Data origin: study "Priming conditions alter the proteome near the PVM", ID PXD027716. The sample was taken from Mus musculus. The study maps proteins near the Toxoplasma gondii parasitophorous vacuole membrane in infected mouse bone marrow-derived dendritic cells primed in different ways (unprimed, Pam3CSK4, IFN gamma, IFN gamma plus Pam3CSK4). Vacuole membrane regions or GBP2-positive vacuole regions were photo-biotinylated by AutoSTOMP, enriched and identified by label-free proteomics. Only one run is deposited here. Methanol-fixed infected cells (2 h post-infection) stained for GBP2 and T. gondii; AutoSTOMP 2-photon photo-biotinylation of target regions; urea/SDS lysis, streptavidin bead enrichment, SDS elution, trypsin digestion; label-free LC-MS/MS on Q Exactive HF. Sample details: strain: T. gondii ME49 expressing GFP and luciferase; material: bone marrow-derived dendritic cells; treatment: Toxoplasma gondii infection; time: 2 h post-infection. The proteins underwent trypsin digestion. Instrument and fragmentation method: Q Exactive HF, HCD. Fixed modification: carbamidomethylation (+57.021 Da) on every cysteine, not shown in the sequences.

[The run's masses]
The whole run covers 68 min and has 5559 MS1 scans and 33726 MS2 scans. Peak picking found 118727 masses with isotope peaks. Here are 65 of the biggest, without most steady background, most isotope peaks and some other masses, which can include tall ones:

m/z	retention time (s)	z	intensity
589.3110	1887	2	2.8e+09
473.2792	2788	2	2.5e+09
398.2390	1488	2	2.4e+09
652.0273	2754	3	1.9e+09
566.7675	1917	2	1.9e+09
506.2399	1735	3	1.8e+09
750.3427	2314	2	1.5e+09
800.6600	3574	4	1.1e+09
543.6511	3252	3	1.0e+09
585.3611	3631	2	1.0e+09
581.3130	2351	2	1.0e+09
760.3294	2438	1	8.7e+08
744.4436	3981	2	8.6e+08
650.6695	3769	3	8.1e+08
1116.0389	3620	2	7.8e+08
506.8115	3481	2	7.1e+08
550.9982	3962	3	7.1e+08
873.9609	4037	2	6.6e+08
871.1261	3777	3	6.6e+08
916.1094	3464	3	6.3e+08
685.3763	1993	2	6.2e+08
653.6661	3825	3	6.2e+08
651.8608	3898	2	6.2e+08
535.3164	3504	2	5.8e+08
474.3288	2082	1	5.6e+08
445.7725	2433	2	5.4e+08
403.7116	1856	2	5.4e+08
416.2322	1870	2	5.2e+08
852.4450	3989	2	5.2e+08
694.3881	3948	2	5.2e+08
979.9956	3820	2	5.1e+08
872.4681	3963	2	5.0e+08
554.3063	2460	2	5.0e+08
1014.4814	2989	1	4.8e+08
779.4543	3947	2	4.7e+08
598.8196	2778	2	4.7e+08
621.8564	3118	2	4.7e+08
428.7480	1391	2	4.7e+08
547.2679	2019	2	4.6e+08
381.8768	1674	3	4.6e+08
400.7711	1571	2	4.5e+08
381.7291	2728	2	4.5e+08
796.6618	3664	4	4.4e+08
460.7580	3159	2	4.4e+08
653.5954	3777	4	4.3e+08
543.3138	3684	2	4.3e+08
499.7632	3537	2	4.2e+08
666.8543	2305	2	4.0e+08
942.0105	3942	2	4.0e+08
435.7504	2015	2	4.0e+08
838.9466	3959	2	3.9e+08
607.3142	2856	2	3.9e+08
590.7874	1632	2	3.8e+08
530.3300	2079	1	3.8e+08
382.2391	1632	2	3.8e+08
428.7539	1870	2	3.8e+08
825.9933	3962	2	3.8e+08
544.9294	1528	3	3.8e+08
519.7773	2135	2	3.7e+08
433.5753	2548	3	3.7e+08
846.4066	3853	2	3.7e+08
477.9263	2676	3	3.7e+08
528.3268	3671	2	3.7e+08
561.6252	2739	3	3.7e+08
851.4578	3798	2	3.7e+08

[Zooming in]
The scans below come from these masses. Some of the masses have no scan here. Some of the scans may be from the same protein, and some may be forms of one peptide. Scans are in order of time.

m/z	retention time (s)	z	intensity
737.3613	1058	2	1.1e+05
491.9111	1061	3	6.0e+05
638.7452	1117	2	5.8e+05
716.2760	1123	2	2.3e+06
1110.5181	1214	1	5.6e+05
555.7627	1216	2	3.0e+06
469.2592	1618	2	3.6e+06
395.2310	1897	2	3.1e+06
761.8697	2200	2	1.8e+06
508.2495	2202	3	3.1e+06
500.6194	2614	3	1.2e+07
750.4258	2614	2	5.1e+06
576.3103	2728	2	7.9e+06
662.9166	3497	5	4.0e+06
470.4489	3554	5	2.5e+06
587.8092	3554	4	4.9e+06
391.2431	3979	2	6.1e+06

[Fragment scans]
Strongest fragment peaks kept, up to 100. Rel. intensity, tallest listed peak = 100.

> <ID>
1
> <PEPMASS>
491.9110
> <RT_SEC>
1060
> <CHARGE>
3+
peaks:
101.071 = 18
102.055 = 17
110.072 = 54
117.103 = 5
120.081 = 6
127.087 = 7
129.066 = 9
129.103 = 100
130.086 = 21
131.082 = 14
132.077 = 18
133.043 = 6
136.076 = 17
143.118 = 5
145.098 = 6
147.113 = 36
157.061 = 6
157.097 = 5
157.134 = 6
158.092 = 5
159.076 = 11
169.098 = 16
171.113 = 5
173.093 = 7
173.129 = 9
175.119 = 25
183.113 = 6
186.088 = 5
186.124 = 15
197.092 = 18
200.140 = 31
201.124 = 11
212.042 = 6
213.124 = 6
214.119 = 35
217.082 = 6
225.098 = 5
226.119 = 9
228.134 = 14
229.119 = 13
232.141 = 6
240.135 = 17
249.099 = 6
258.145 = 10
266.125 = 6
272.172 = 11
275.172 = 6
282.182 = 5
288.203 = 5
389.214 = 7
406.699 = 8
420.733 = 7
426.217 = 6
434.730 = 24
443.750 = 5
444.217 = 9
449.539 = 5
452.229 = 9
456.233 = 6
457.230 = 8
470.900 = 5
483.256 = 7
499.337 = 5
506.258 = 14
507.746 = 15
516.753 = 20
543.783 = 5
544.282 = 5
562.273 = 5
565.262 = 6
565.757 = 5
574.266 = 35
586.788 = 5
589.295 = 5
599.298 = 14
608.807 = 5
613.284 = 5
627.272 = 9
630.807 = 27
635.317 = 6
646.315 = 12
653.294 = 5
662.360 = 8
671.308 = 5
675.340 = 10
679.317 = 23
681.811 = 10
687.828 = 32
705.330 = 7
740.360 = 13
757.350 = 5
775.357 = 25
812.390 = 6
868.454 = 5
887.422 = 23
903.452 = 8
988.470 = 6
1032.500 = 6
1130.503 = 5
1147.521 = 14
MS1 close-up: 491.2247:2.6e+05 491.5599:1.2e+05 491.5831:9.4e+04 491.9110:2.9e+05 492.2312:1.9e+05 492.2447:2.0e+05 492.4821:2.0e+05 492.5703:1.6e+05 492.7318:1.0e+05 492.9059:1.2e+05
Annotated peaks: 147.11 (y1); 275.17 (y2); 389.21 (y3); 646.32 (y5); 775.36 (y6); 903.45 (y7); 452.23 (y7^2+); 1032.50 (y8); 516.75 (y8^2+); 1147.52 (y9); 574.27 (y9^2+); 630.81 (y10^2+); 687.83 (y11^2+); 214.12 (b2); 129.10 (y1-H2O); 130.09 (y1-NH3); 258.15 (y2-NH3); 757.35 (y6-H2O); 507.75 (y8-H2O^2+); 1130.50 (y9-NH3); 565.26 (y9-H2O^2+); 565.76 (y9-NH3^2+); 679.32 (y11-NH3^2+); 197.09 (b2-NH3); 186.12 (a2); 101.07 (imm Q); 102.06 (imm E)
Peptide candidates:
#1 VNIDEKEEQNQK (very strong)
Protein: Neurobeachin like 1 (Nbeal1, E9PYP2)

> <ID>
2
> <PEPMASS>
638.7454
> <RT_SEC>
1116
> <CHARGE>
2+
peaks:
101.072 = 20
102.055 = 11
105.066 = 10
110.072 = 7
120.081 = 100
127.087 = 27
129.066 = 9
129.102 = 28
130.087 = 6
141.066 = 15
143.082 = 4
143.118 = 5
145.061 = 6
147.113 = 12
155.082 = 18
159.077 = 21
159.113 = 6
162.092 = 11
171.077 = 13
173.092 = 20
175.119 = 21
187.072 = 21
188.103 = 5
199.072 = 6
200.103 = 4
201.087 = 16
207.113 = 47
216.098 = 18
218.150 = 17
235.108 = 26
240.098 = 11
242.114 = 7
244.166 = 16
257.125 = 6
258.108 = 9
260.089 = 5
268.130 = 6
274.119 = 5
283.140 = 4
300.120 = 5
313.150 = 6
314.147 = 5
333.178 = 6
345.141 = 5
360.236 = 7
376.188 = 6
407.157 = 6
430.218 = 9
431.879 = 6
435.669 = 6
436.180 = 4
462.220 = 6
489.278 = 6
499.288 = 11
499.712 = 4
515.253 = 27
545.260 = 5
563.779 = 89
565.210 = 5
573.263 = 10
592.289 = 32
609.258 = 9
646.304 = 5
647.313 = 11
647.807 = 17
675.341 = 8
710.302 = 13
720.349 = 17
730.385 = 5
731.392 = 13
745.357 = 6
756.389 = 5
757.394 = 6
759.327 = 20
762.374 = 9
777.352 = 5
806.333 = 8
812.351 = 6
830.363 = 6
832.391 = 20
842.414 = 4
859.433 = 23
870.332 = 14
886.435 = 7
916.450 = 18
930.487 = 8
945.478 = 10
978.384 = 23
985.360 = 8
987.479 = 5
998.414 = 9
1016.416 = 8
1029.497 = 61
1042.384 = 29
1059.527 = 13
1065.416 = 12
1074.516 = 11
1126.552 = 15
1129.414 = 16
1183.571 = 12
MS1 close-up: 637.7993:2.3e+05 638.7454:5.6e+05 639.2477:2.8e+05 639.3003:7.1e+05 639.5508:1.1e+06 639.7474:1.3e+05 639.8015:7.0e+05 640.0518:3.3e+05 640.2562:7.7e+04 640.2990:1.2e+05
Annotated peaks: 147.11 (y1); 218.15 (y2); 333.18 (y3); 462.22 (y4); 609.26 (y5); 710.30 (y6); 870.33 (y7); 435.67 (y7^2+); 985.36 (y8); 1042.38 (y9); 1129.41 (y10); 565.21 (y10^2+); 235.11 (b2); 407.16 (b4); 129.10 (y1-H2O); 130.09 (y1-NH3); 545.26 (y5-CH4SO); 646.30 (y6-CH4SO); 806.33 (y7-CH4SO); 978.38 (y9-CH4SO); 1065.42 (y10-CH4SO); 274.12 (b3-H2O); 207.11 (a2); 260.09 (SGD internal); 102.06 (imm E); 120.08 (imm F)
Peptide candidates:
#1 FSGDCTM[+15.9949]EDAK (very strong)
Protein: Dipeptidyl peptidase 3 (Dpp3, Q99KK7)

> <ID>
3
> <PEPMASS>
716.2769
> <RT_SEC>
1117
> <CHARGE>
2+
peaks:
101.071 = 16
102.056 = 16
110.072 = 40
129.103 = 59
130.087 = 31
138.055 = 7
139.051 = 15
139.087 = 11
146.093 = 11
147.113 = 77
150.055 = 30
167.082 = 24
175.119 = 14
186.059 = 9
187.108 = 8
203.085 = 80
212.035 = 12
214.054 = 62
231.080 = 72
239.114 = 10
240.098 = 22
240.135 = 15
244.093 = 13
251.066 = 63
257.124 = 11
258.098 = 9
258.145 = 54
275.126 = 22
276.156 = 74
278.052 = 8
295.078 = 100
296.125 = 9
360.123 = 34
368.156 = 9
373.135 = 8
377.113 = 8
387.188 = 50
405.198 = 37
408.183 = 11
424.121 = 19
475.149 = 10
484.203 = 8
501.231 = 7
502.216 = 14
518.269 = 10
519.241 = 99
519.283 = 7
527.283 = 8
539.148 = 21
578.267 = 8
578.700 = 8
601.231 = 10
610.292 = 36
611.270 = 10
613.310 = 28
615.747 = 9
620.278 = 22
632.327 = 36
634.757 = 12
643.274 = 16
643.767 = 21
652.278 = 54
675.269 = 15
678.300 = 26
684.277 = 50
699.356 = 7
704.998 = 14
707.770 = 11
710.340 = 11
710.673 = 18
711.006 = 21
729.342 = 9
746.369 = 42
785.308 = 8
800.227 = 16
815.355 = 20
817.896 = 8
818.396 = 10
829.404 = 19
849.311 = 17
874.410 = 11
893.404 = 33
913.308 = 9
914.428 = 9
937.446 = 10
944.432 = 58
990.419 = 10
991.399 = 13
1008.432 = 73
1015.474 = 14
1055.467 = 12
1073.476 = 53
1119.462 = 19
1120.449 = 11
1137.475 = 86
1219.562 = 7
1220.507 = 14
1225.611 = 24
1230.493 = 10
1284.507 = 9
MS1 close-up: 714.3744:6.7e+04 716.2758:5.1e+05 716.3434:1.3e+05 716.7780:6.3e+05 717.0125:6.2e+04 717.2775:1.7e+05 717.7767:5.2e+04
Annotated peaks: 147.11 (y1); 276.16 (y2); 405.20 (y3); 519.24 (y4); 632.33 (y5); 746.37 (y6); 893.40 (y7); 1008.43 (y8); 1137.48 (y9); 634.76 (y10^2+); 295.08 (b2); 424.12 (b3); 539.15 (b4); 800.23 (b6); 913.31 (b7); 129.10 (y1-H2O); 130.09 (y1-NH3); 258.15 (y2-H2O); 387.19 (y3-H2O); 501.23 (y4-H2O); 502.22 (y4-NH3); 729.34 (y6-NH3); 829.40 (y7-CH4SO); 944.43 (y8-CH4SO); 990.42 (y8-H2O); 991.40 (y8-NH3); 1073.48 (y9-CH4SO); 1119.46 (y9-H2O); 1120.45 (y9-NH3); 849.31 (b7-CH4SO); 684.28 (precursor-CH4SO^2+); 707.77 (precursor-NH3^2+); 373.14 (NEE internal); 377.11 (DM[+15.9949]N internal); 102.06 (imm E)
Peptide candidates:
#1 M[+31.9898]MEDM[+15.9949]NLNEEK (weak)
#2 MM[+31.9898]EDM[+15.9949]NLNEEK (weak)
Localization is not certain.
Protein: Protein diaphanous homolog 2 (Diaph2, O70566)

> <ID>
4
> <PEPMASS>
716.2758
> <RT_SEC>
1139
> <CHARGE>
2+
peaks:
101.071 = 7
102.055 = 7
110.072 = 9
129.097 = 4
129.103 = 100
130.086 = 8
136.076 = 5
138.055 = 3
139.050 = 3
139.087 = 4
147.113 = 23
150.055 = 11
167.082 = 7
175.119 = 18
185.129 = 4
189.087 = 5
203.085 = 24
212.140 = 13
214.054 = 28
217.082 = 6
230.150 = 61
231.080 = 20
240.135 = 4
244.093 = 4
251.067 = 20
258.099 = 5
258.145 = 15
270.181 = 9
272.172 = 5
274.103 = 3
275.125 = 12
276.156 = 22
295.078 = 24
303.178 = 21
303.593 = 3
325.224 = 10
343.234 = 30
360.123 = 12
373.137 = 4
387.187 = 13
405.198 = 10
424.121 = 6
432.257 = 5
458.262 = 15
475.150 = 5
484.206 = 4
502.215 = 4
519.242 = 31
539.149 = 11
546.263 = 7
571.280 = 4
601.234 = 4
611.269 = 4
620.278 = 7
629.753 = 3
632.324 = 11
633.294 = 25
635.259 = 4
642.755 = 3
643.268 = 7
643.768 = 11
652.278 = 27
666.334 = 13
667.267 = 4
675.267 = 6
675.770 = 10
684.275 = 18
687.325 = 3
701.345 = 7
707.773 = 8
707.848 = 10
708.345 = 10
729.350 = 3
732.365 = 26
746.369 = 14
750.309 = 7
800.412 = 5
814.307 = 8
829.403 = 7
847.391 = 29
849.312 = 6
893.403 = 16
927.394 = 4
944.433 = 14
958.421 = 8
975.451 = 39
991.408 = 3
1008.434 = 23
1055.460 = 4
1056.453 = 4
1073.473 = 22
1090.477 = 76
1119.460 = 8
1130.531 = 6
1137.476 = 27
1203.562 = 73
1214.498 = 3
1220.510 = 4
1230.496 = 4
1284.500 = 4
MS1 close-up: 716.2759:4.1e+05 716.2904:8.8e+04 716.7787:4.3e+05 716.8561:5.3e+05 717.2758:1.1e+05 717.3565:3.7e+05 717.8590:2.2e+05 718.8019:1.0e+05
Annotated peaks: 147.11 (y1); 276.16 (y2); 405.20 (y3); 519.24 (y4); 632.32 (y5); 746.37 (y6); 893.40 (y7); 1008.43 (y8); 1137.48 (y9); 295.08 (b2); 424.12 (b3); 539.15 (b4); 129.10 (y1-H2O); 130.09 (y1-NH3); 258.15 (y2-H2O); 387.19 (y3-H2O); 502.22 (y4-NH3); 829.40 (y7-CH4SO); 944.43 (y8-CH4SO); 991.41 (y8-NH3); 1073.47 (y9-CH4SO); 1119.46 (y9-H2O); 849.31 (b7-CH4SO); 684.28 (precursor-CH4SO^2+); 373.14 (NEE internal); 102.06 (imm E)
Peptide candidates:
#1 MM[+31.9898]EDM[+15.9949]NLNEEK (weak)
#2 M[+31.9898]MEDM[+15.9949]NLNEEK (weak)
Localization is not certain.
Protein: Protein diaphanous homolog 2 (Diaph2, O70566)

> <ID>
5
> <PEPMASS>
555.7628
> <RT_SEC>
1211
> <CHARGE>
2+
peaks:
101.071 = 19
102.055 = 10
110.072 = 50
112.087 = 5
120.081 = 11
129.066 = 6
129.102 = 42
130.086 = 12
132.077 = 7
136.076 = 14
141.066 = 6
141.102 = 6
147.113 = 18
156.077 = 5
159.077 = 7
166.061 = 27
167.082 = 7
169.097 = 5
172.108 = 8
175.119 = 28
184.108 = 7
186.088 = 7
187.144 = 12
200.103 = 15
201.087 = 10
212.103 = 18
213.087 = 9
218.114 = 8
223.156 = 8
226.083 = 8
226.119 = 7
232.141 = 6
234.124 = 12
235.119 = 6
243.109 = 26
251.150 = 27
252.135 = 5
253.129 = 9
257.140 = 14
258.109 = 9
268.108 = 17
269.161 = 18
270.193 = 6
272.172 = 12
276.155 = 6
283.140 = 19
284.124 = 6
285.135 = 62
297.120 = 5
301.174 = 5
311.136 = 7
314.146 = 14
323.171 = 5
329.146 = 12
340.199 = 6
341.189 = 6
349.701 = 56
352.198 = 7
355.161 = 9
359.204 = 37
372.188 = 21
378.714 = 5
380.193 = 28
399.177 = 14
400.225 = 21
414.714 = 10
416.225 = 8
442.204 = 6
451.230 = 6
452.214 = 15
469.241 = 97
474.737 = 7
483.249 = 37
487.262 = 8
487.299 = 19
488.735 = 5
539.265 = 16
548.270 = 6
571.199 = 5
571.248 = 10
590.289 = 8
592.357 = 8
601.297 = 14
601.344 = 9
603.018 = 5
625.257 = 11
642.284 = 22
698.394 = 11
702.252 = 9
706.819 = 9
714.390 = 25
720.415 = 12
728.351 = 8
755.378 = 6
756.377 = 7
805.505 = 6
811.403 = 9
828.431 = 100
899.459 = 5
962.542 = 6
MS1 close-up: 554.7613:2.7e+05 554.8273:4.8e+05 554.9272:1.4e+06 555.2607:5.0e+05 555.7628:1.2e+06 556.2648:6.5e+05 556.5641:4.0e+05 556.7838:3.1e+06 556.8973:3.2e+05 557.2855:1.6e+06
Annotated peaks: 218.11 (y2); 372.19 (y4); 469.24 (y5); 243.11 (b2); 314.15 (b3); 442.20 (b4); 571.25 (b5); 642.28 (b6); 200.10 (y2-H2O); 201.09 (y2-NH3); 258.11 (y3-NH3); 355.16 (y4-NH3); 452.21 (y5-NH3); 226.08 (b2-NH3); 297.12 (b3-NH3); 625.26 (b6-NH3); 101.07 (imm Q); 102.06 (imm E)
Peptide candidates:
#1 NQAQEAPPGQA (very strong)
Protein: Dipeptidyl peptidase 3 (Dpp3, Q99KK7)

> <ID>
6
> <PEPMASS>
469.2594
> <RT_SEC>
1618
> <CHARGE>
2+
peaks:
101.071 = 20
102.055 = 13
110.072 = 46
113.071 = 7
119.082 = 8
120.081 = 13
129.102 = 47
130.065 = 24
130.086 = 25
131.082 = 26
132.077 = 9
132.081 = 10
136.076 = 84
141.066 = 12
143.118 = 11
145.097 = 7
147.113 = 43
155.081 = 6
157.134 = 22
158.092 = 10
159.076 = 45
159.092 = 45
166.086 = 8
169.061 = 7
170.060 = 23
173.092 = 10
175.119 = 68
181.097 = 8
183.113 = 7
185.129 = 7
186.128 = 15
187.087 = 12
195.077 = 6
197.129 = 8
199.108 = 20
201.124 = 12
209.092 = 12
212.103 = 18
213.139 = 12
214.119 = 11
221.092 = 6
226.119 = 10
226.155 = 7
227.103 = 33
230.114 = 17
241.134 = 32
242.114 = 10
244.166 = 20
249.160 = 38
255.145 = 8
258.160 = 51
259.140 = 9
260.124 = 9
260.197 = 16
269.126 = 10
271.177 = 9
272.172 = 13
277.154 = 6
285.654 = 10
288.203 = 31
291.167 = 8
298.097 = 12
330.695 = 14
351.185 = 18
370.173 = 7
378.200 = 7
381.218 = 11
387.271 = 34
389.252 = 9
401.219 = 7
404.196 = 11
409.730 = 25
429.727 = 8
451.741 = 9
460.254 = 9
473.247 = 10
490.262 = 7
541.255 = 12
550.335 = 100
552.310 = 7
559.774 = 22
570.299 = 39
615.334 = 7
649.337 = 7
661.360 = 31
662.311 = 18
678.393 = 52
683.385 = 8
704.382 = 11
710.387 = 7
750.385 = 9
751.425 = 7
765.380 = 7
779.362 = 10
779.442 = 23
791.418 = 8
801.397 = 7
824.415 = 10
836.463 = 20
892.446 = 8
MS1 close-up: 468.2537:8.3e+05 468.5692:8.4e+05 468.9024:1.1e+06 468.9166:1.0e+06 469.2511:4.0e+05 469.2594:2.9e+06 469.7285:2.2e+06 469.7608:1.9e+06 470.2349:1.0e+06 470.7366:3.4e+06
Annotated peaks: 175.12 (y1); 288.20 (y2); 387.27 (y3); 550.34 (y4); 678.39 (y5); 779.44 (y6); 836.46 (y7); 159.08 (b2); 260.12 (b3); 158.09 (y1-NH3); 271.18 (y2-NH3); 661.36 (y5-NH3); 381.22 (y6-H2O^2+); 409.73 (y7-H2O^2+); 141.07 (b2-H2O); 242.11 (b3-H2O); 370.17 (b4-H2O); 131.08 (a2); 460.25 (precursor-H2O^2+); 101.07 (imm Q); 136.08 (imm Y)
Peptide candidates:
#1 TGTQYVLR (very strong)
Protein: NK13 (Serpinb6b, O08804)

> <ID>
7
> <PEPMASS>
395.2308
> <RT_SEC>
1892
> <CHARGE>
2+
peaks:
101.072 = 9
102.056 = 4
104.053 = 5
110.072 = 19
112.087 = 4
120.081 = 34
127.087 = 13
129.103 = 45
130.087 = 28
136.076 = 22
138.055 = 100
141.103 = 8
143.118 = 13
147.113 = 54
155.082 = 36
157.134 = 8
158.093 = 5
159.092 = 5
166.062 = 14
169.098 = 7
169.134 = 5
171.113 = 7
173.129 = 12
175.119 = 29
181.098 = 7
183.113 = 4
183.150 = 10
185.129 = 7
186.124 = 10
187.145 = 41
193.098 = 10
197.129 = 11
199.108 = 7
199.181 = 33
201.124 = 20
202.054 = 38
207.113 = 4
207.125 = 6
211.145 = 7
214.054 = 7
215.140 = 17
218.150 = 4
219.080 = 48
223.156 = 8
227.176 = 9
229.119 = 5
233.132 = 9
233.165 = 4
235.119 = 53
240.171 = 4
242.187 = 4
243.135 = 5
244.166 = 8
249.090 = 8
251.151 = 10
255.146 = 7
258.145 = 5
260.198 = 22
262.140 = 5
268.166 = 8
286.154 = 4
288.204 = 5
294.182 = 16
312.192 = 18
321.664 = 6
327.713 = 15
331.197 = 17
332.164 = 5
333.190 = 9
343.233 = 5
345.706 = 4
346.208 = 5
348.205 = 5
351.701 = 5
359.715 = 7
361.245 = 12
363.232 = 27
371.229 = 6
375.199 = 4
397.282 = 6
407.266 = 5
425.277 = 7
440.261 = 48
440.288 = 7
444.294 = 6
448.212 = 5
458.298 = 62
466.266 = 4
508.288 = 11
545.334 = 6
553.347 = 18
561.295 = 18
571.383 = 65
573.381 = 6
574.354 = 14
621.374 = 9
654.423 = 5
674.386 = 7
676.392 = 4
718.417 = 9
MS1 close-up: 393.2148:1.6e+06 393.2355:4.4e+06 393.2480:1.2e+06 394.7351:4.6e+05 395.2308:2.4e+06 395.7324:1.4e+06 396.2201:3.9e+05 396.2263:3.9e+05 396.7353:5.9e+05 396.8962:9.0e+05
Annotated peaks: 147.11 (y1); 260.20 (y2); 361.25 (y3); 458.30 (y4); 571.38 (y5); 718.42 (y6); 359.72 (y6^2+); 219.08 (b2); 332.16 (b3); 129.10 (y1-H2O); 130.09 (y1-NH3); 242.19 (y2-H2O); 343.23 (y3-H2O); 440.29 (y4-H2O); 654.42 (y6-CH4SO); 327.71 (y6-CH4SO^2+); 155.08 (b2-CH4SO); 268.17 (b3-CH4SO); 466.27 (b5-CH4SO); 363.23 (precursor-CH4SO^2+); 294.18 (LPT-H2O internal); 312.19 (LPT internal); 425.28 (LPTL internal); 104.05 (imm M)
Peptide candidates:
#1 AM[+15.9949]LPTLK (very strong)
Protein: Protein diaphanous homolog 2 (Diaph2, O70566)

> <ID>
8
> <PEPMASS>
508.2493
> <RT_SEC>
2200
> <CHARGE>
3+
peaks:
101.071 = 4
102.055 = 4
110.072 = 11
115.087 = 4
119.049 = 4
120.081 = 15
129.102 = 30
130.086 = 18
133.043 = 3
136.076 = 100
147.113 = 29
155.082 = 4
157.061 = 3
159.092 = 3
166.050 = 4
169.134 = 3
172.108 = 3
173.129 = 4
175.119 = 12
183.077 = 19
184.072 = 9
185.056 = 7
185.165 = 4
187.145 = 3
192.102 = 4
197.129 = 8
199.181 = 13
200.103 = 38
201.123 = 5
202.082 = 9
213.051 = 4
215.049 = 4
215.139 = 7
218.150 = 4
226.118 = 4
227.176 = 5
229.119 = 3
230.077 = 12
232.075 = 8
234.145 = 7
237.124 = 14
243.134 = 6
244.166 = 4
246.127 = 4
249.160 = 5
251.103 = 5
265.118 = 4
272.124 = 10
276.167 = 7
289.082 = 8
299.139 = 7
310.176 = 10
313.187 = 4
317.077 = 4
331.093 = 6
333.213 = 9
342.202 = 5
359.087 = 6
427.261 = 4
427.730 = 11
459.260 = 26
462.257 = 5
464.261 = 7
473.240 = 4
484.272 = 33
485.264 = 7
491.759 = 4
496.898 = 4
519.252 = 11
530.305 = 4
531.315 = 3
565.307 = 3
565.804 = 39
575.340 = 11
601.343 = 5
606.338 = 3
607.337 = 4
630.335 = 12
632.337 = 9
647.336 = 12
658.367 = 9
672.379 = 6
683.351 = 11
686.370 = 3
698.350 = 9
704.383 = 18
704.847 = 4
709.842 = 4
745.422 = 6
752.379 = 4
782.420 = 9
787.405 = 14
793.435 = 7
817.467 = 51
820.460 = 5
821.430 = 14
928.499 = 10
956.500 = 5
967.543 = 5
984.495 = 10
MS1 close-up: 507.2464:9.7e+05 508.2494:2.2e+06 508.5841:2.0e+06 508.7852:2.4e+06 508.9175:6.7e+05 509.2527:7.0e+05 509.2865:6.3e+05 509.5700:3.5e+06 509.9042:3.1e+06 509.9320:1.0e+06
Annotated peaks: 147.11 (y1); 310.18 (y2); 473.24 (y3); 237.12 (y3^2+); 698.35 (y5); 427.73 (y6^2+); 967.54 (y7); 484.27 (y7^2+); 565.80 (y8^2+); 647.34 (y9^2+); 704.85 (y10^2+); 230.08 (b2); 129.10 (y1-H2O); 130.09 (y1-NH3); 213.05 (b2-NH3); 202.08 (a2); 101.07 (imm Q); 136.08 (imm Y)
Peptide candidates:
#1 NDYYIRPQYYK (very strong)
Protein: Protein diaphanous homolog 2 (Diaph2, O70566)
Probable co-eluting peptide: LLDAAGANLR (2+, m/z 507.29): 175.12 (y1); 227.18 (b2); 342.20 (b3); 530.31 (y5); 601.34 (y6); 672.38 (y7); 787.41 (y8)

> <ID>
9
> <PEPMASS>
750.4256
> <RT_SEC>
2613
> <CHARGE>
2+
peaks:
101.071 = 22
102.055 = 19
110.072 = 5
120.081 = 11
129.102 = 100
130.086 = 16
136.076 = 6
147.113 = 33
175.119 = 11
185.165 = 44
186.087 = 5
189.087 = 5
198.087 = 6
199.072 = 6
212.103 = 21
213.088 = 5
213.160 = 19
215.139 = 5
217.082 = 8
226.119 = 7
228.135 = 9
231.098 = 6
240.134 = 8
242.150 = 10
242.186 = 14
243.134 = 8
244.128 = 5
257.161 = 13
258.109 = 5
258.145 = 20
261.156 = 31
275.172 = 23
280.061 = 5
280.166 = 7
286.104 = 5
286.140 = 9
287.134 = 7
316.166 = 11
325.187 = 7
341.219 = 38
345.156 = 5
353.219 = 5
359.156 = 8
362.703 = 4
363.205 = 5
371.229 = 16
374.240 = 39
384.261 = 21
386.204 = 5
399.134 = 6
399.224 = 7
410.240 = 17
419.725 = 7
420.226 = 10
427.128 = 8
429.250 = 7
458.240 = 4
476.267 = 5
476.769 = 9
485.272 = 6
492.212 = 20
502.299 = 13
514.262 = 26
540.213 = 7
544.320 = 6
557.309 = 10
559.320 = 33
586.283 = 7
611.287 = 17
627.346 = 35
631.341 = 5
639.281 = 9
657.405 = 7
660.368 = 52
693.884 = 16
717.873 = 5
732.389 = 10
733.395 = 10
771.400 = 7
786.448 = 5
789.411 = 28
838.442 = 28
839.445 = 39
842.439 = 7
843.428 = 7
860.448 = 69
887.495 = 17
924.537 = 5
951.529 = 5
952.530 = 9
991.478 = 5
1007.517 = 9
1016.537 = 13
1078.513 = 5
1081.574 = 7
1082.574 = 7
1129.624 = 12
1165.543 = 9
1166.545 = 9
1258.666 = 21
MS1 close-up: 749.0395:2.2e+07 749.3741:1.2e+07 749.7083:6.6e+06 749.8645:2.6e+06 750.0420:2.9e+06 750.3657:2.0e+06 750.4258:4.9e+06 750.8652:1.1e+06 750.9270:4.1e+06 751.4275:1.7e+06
Annotated peaks: 175.12 (y1); 544.32 (y4); 657.41 (y5); 786.45 (y6); 887.50 (y7); 1016.54 (y8); 1129.62 (y9); 1258.67 (y10); 693.88 (y11^2+); 242.19 (b2); 371.23 (b3); 353.22 (b3-H2O); 101.07 (imm Q); 102.06 (imm E)
Peptide candidates:
#1 IKELETEIQQLR (strong)
Protein: Protein diaphanous homolog 2 (Diaph2, O70566)

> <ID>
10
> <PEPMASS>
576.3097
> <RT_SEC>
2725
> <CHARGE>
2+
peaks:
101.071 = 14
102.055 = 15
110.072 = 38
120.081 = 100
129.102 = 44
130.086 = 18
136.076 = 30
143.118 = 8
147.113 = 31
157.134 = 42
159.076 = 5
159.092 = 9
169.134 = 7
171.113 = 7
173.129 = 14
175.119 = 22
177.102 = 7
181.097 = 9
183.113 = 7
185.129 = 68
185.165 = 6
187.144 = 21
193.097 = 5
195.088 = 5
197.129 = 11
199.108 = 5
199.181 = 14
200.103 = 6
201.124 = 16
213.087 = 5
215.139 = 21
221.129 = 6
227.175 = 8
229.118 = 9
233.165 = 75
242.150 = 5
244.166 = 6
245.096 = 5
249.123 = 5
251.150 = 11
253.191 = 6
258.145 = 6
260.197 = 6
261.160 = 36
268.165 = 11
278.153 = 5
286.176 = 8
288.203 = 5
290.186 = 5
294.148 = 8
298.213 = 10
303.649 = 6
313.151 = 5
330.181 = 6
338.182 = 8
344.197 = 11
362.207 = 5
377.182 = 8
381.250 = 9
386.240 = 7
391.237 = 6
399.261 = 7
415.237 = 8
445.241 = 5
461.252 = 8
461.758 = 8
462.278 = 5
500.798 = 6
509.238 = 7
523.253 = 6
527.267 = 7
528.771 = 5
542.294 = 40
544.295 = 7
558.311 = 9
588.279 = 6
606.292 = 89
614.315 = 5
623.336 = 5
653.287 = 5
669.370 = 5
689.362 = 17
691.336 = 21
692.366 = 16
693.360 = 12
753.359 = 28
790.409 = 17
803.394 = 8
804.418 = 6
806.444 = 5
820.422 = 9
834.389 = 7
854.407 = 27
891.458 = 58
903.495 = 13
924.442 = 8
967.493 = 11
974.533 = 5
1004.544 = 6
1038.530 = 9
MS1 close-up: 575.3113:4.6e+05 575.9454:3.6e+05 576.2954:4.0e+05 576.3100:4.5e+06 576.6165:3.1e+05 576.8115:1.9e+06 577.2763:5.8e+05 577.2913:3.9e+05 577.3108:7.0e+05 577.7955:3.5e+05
Annotated peaks: 147.11 (y1); 294.15 (y2); 509.24 (y4); 606.29 (y5); 303.65 (y5^2+); 753.36 (y6); 377.18 (y6^2+); 854.41 (y7); 967.49 (y8); 1038.53 (y9); 185.13 (b2); 298.21 (b3); 399.26 (b4); 129.10 (y1-H2O); 130.09 (y1-NH3); 445.24 (y4-CH4SO); 542.29 (y5-CH4SO); 588.28 (y5-H2O); 689.36 (y6-CH4SO); 790.41 (y7-CH4SO); 903.50 (y8-CH4SO); 974.53 (y9-CH4SO); 381.25 (b4-H2O); 157.13 (a2); 268.17 (ALT-H2O internal); 286.18 (ALT internal); 313.15 (PSQ internal); 344.20 (LTF-H2O internal); 362.21 (LTF internal); 101.07 (imm Q); 120.08 (imm F)
Peptide candidates:
#1 LALTFPSQM[+15.9949]K (very strong)
Protein: Protein diaphanous homolog 2 (Diaph2, O70566)

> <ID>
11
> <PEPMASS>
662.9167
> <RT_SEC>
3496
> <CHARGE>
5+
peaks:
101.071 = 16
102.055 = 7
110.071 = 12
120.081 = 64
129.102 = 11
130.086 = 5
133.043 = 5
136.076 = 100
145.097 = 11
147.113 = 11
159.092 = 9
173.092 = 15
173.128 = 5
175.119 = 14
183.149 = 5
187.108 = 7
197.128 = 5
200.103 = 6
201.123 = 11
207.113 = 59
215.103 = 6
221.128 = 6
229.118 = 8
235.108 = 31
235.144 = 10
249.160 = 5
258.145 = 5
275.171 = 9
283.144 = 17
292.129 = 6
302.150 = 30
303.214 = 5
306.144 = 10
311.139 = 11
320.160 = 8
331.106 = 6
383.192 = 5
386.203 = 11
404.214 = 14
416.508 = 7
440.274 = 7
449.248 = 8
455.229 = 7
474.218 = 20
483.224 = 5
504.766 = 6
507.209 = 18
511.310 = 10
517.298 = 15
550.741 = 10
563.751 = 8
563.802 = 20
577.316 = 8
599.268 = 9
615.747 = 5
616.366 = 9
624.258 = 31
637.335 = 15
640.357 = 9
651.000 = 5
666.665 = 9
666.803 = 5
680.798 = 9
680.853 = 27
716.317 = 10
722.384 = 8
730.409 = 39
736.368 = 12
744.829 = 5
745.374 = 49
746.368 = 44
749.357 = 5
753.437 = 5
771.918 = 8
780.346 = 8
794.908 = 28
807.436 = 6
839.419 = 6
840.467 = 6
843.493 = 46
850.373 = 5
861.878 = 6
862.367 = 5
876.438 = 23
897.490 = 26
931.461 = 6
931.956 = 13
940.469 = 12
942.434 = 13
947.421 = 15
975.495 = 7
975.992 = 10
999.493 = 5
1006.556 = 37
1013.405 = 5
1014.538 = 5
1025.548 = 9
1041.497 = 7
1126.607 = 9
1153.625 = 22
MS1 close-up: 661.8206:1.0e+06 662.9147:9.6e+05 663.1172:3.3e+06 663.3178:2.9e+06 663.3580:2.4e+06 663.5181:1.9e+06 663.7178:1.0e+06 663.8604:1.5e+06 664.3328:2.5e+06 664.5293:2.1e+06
Annotated peaks: 175.12 (y1); 303.21 (y2); 440.27 (y3); 511.31 (y4); 640.36 (y5); 753.44 (y6); 840.47 (y7); 897.49 (y8); 449.25 (y8^2+); 1025.55 (y9); 1126.61 (y10); 563.80 (y10^2+); 637.34 (y11^2+); 680.85 (y12^2+); 745.37 (y13^2+); 794.91 (y14^2+); 876.44 (y15^2+); 940.47 (y16^2+); 975.99 (y17^2+); 651.00 (y17^3+); 235.11 (b2); 306.14 (b3); 550.74 (b10^2+); 624.26 (b11^2+); 680.80 (b12^2+); 716.32 (b13^2+); 780.35 (b14^2+); 861.88 (b15^2+); 504.77 (y9-NH3^2+); 736.37 (y13-H2O^2+); 931.46 (y16-H2O^2+); 931.96 (y16-NH3^2+); 615.75 (b11-NH3^2+); 207.11 (a2); 173.13 (SI-CO internal); 200.10 (AQ internal); 201.12 (SI internal); 229.12 (VE internal); 258.15 (GSI internal); 292.13 (QY internal); 386.20 (QGSI internal); 101.07 (imm Q); 102.06 (imm E); 110.07 (imm H); 120.08 (imm F); 136.08 (imm Y)
Peptide candidates:
#1 AYAANSHQEQM[+15.9949]LAQYVESFTQGSIEAHKR (very strong)
Protein: Dipeptidyl peptidase 3 (Dpp3, Q99KK7)
Probable co-eluting peptide: ATFYLNVLEQK (2+, m/z 663.36): 147.11 (y1); 173.09 (b2); 275.17 (y2); 320.16 (b3); 404.21 (y3); 483.22 (b4); 517.30 (y4); 616.37 (y5); 730.41 (y6); 843.49 (y7); 1006.56 (y8); 1153.63 (y9)

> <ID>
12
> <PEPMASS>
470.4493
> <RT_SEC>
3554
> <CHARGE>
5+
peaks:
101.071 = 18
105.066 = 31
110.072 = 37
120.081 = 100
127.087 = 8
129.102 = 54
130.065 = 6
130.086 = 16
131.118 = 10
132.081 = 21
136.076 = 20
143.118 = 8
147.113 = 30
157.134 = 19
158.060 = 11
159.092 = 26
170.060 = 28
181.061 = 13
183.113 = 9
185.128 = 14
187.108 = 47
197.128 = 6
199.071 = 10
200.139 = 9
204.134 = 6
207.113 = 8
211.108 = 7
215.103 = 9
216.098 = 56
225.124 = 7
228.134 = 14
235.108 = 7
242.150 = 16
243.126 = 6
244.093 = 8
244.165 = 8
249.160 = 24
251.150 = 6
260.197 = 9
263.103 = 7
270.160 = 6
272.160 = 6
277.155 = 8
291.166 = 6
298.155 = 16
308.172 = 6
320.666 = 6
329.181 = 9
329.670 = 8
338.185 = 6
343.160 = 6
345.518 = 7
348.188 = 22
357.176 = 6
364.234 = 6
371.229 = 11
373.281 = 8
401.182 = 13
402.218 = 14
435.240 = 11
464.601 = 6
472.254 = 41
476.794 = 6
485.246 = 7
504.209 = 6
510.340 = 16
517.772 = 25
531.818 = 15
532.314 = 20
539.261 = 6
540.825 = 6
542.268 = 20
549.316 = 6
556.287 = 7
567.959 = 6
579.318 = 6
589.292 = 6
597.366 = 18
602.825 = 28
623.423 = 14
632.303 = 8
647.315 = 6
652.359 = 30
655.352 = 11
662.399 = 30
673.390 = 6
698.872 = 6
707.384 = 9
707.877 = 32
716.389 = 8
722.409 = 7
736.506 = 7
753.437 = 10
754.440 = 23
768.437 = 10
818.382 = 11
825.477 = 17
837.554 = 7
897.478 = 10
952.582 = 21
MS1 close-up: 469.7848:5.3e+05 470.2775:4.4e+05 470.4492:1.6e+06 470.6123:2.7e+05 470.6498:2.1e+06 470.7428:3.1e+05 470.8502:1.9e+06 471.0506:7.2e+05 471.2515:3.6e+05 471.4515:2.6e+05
Annotated peaks: 147.11 (y1); 204.13 (y2); 291.17 (y3); 348.19 (y4); 485.25 (y5); 243.13 (y5^2+); 542.27 (y6); 655.35 (y7); 768.44 (y8); 897.48 (y9); 517.77 (y10^2+); 345.52 (y10^3+); 602.83 (y12^2+); 402.22 (y12^3+); 652.36 (y13^2+); 435.24 (y13^3+); 716.39 (y14^2+); 556.29 (b5); 818.38 (b7); 129.10 (y1-H2O); 130.09 (y1-NH3); 187.11 (y2-NH3); 707.38 (y14-H2O^2+); 707.88 (y14-NH3^2+); 298.16 (b2-NH3); 539.26 (b5-NH3); 401.18 (b7-NH3^2+); 308.17 (GLH internal); 343.16 (DVQ internal); 101.07 (imm Q); 110.07 (imm H); 120.08 (imm F); 159.09 (imm W)
Peptide candidates:
#1 WKGPSFDVQVGLHELLGHGSGK (very strong)
Protein: Dipeptidyl peptidase 3 (Dpp3, Q99KK7)
Probable co-eluting peptide: SQLQDTLIHLIK (3+, m/z 470.28): 216.10 (b2); 260.20 (y2); 329.18 (b3); 373.28 (y3); 510.34 (y4); 623.42 (y5); 736.51 (y6); 837.55 (y7); 952.58 (y8)

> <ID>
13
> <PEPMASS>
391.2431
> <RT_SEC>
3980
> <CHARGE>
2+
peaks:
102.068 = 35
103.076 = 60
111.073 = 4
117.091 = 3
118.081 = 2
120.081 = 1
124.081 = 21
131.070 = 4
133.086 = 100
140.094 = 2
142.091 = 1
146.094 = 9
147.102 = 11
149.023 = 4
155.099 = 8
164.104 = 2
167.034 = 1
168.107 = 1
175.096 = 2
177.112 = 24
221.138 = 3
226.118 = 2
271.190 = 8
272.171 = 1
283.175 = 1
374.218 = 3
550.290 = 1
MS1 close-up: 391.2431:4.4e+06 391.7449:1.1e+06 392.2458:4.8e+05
Annotated peaks: 272.17 (y2); 283.18 (b3)
Peptide candidates:
#1 KPGARPR (moderate)
#2 PKGARPR (very weak)
These differ by one swap of neighbours.
Protein: Zinc finger protein 957 (Zfp957, Q3UT76), if the peptide is right

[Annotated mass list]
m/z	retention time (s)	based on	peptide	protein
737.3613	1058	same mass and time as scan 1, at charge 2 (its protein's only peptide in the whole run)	VNIDEKEEQNQK	Nbeal1 (rests on one peptide)
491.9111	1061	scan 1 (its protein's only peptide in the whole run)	VNIDEKEEQNQK	Nbeal1 (rests on one peptide)
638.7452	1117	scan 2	FSGDCTM[+15.9949]EDAK	Dpp3
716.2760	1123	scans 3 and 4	MM[+31.9898]EDM[+15.9949]NLNEEK (site uncertain)	Diaph2
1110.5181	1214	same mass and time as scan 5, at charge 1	NQAQEAPPGQA	Dpp3
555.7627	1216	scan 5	NQAQEAPPGQA	Dpp3
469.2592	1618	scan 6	TGTQYVLR	Serpinb6b
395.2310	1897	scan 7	AM[+15.9949]LPTLK	Diaph2
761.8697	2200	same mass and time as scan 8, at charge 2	NDYYIRPQYYK	Diaph2
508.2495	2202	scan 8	NDYYIRPQYYK	Diaph2
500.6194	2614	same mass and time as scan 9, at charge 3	IKELETEIQQLR	Diaph2
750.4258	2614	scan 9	IKELETEIQQLR	Diaph2
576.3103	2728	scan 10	LALTFPSQM[+15.9949]K	Diaph2
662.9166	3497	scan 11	AYAANSHQEQM[+15.9949]LAQYVESFTQGSIEAHKR	Dpp3
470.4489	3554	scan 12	WKGPSFDVQVGLHELLGHGSGK	Dpp3
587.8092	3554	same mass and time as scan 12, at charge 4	WKGPSFDVQVGLHELLGHGSGK	Dpp3
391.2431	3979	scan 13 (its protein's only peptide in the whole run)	KPGARPR (uncertain)	Zfp957, if the peptide is right (rests on one peptide)

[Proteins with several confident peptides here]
- Scans 2, 5, 11 and 12: 4 peptides of Dipeptidyl peptidase 3 (Dpp3, Q99KK7). These scans cover residues 172-182, 267-295, 438-459 and 728-738 of its 738 residues.
- Scans 3, 4, 7, 8, 9 and 10: 5 peptides of Protein diaphanous homolog 2 (Diaph2, O70566). These scans cover residues 105-115, 359-365, 436-446, 524-535 and 671-680 of its 1098 residues.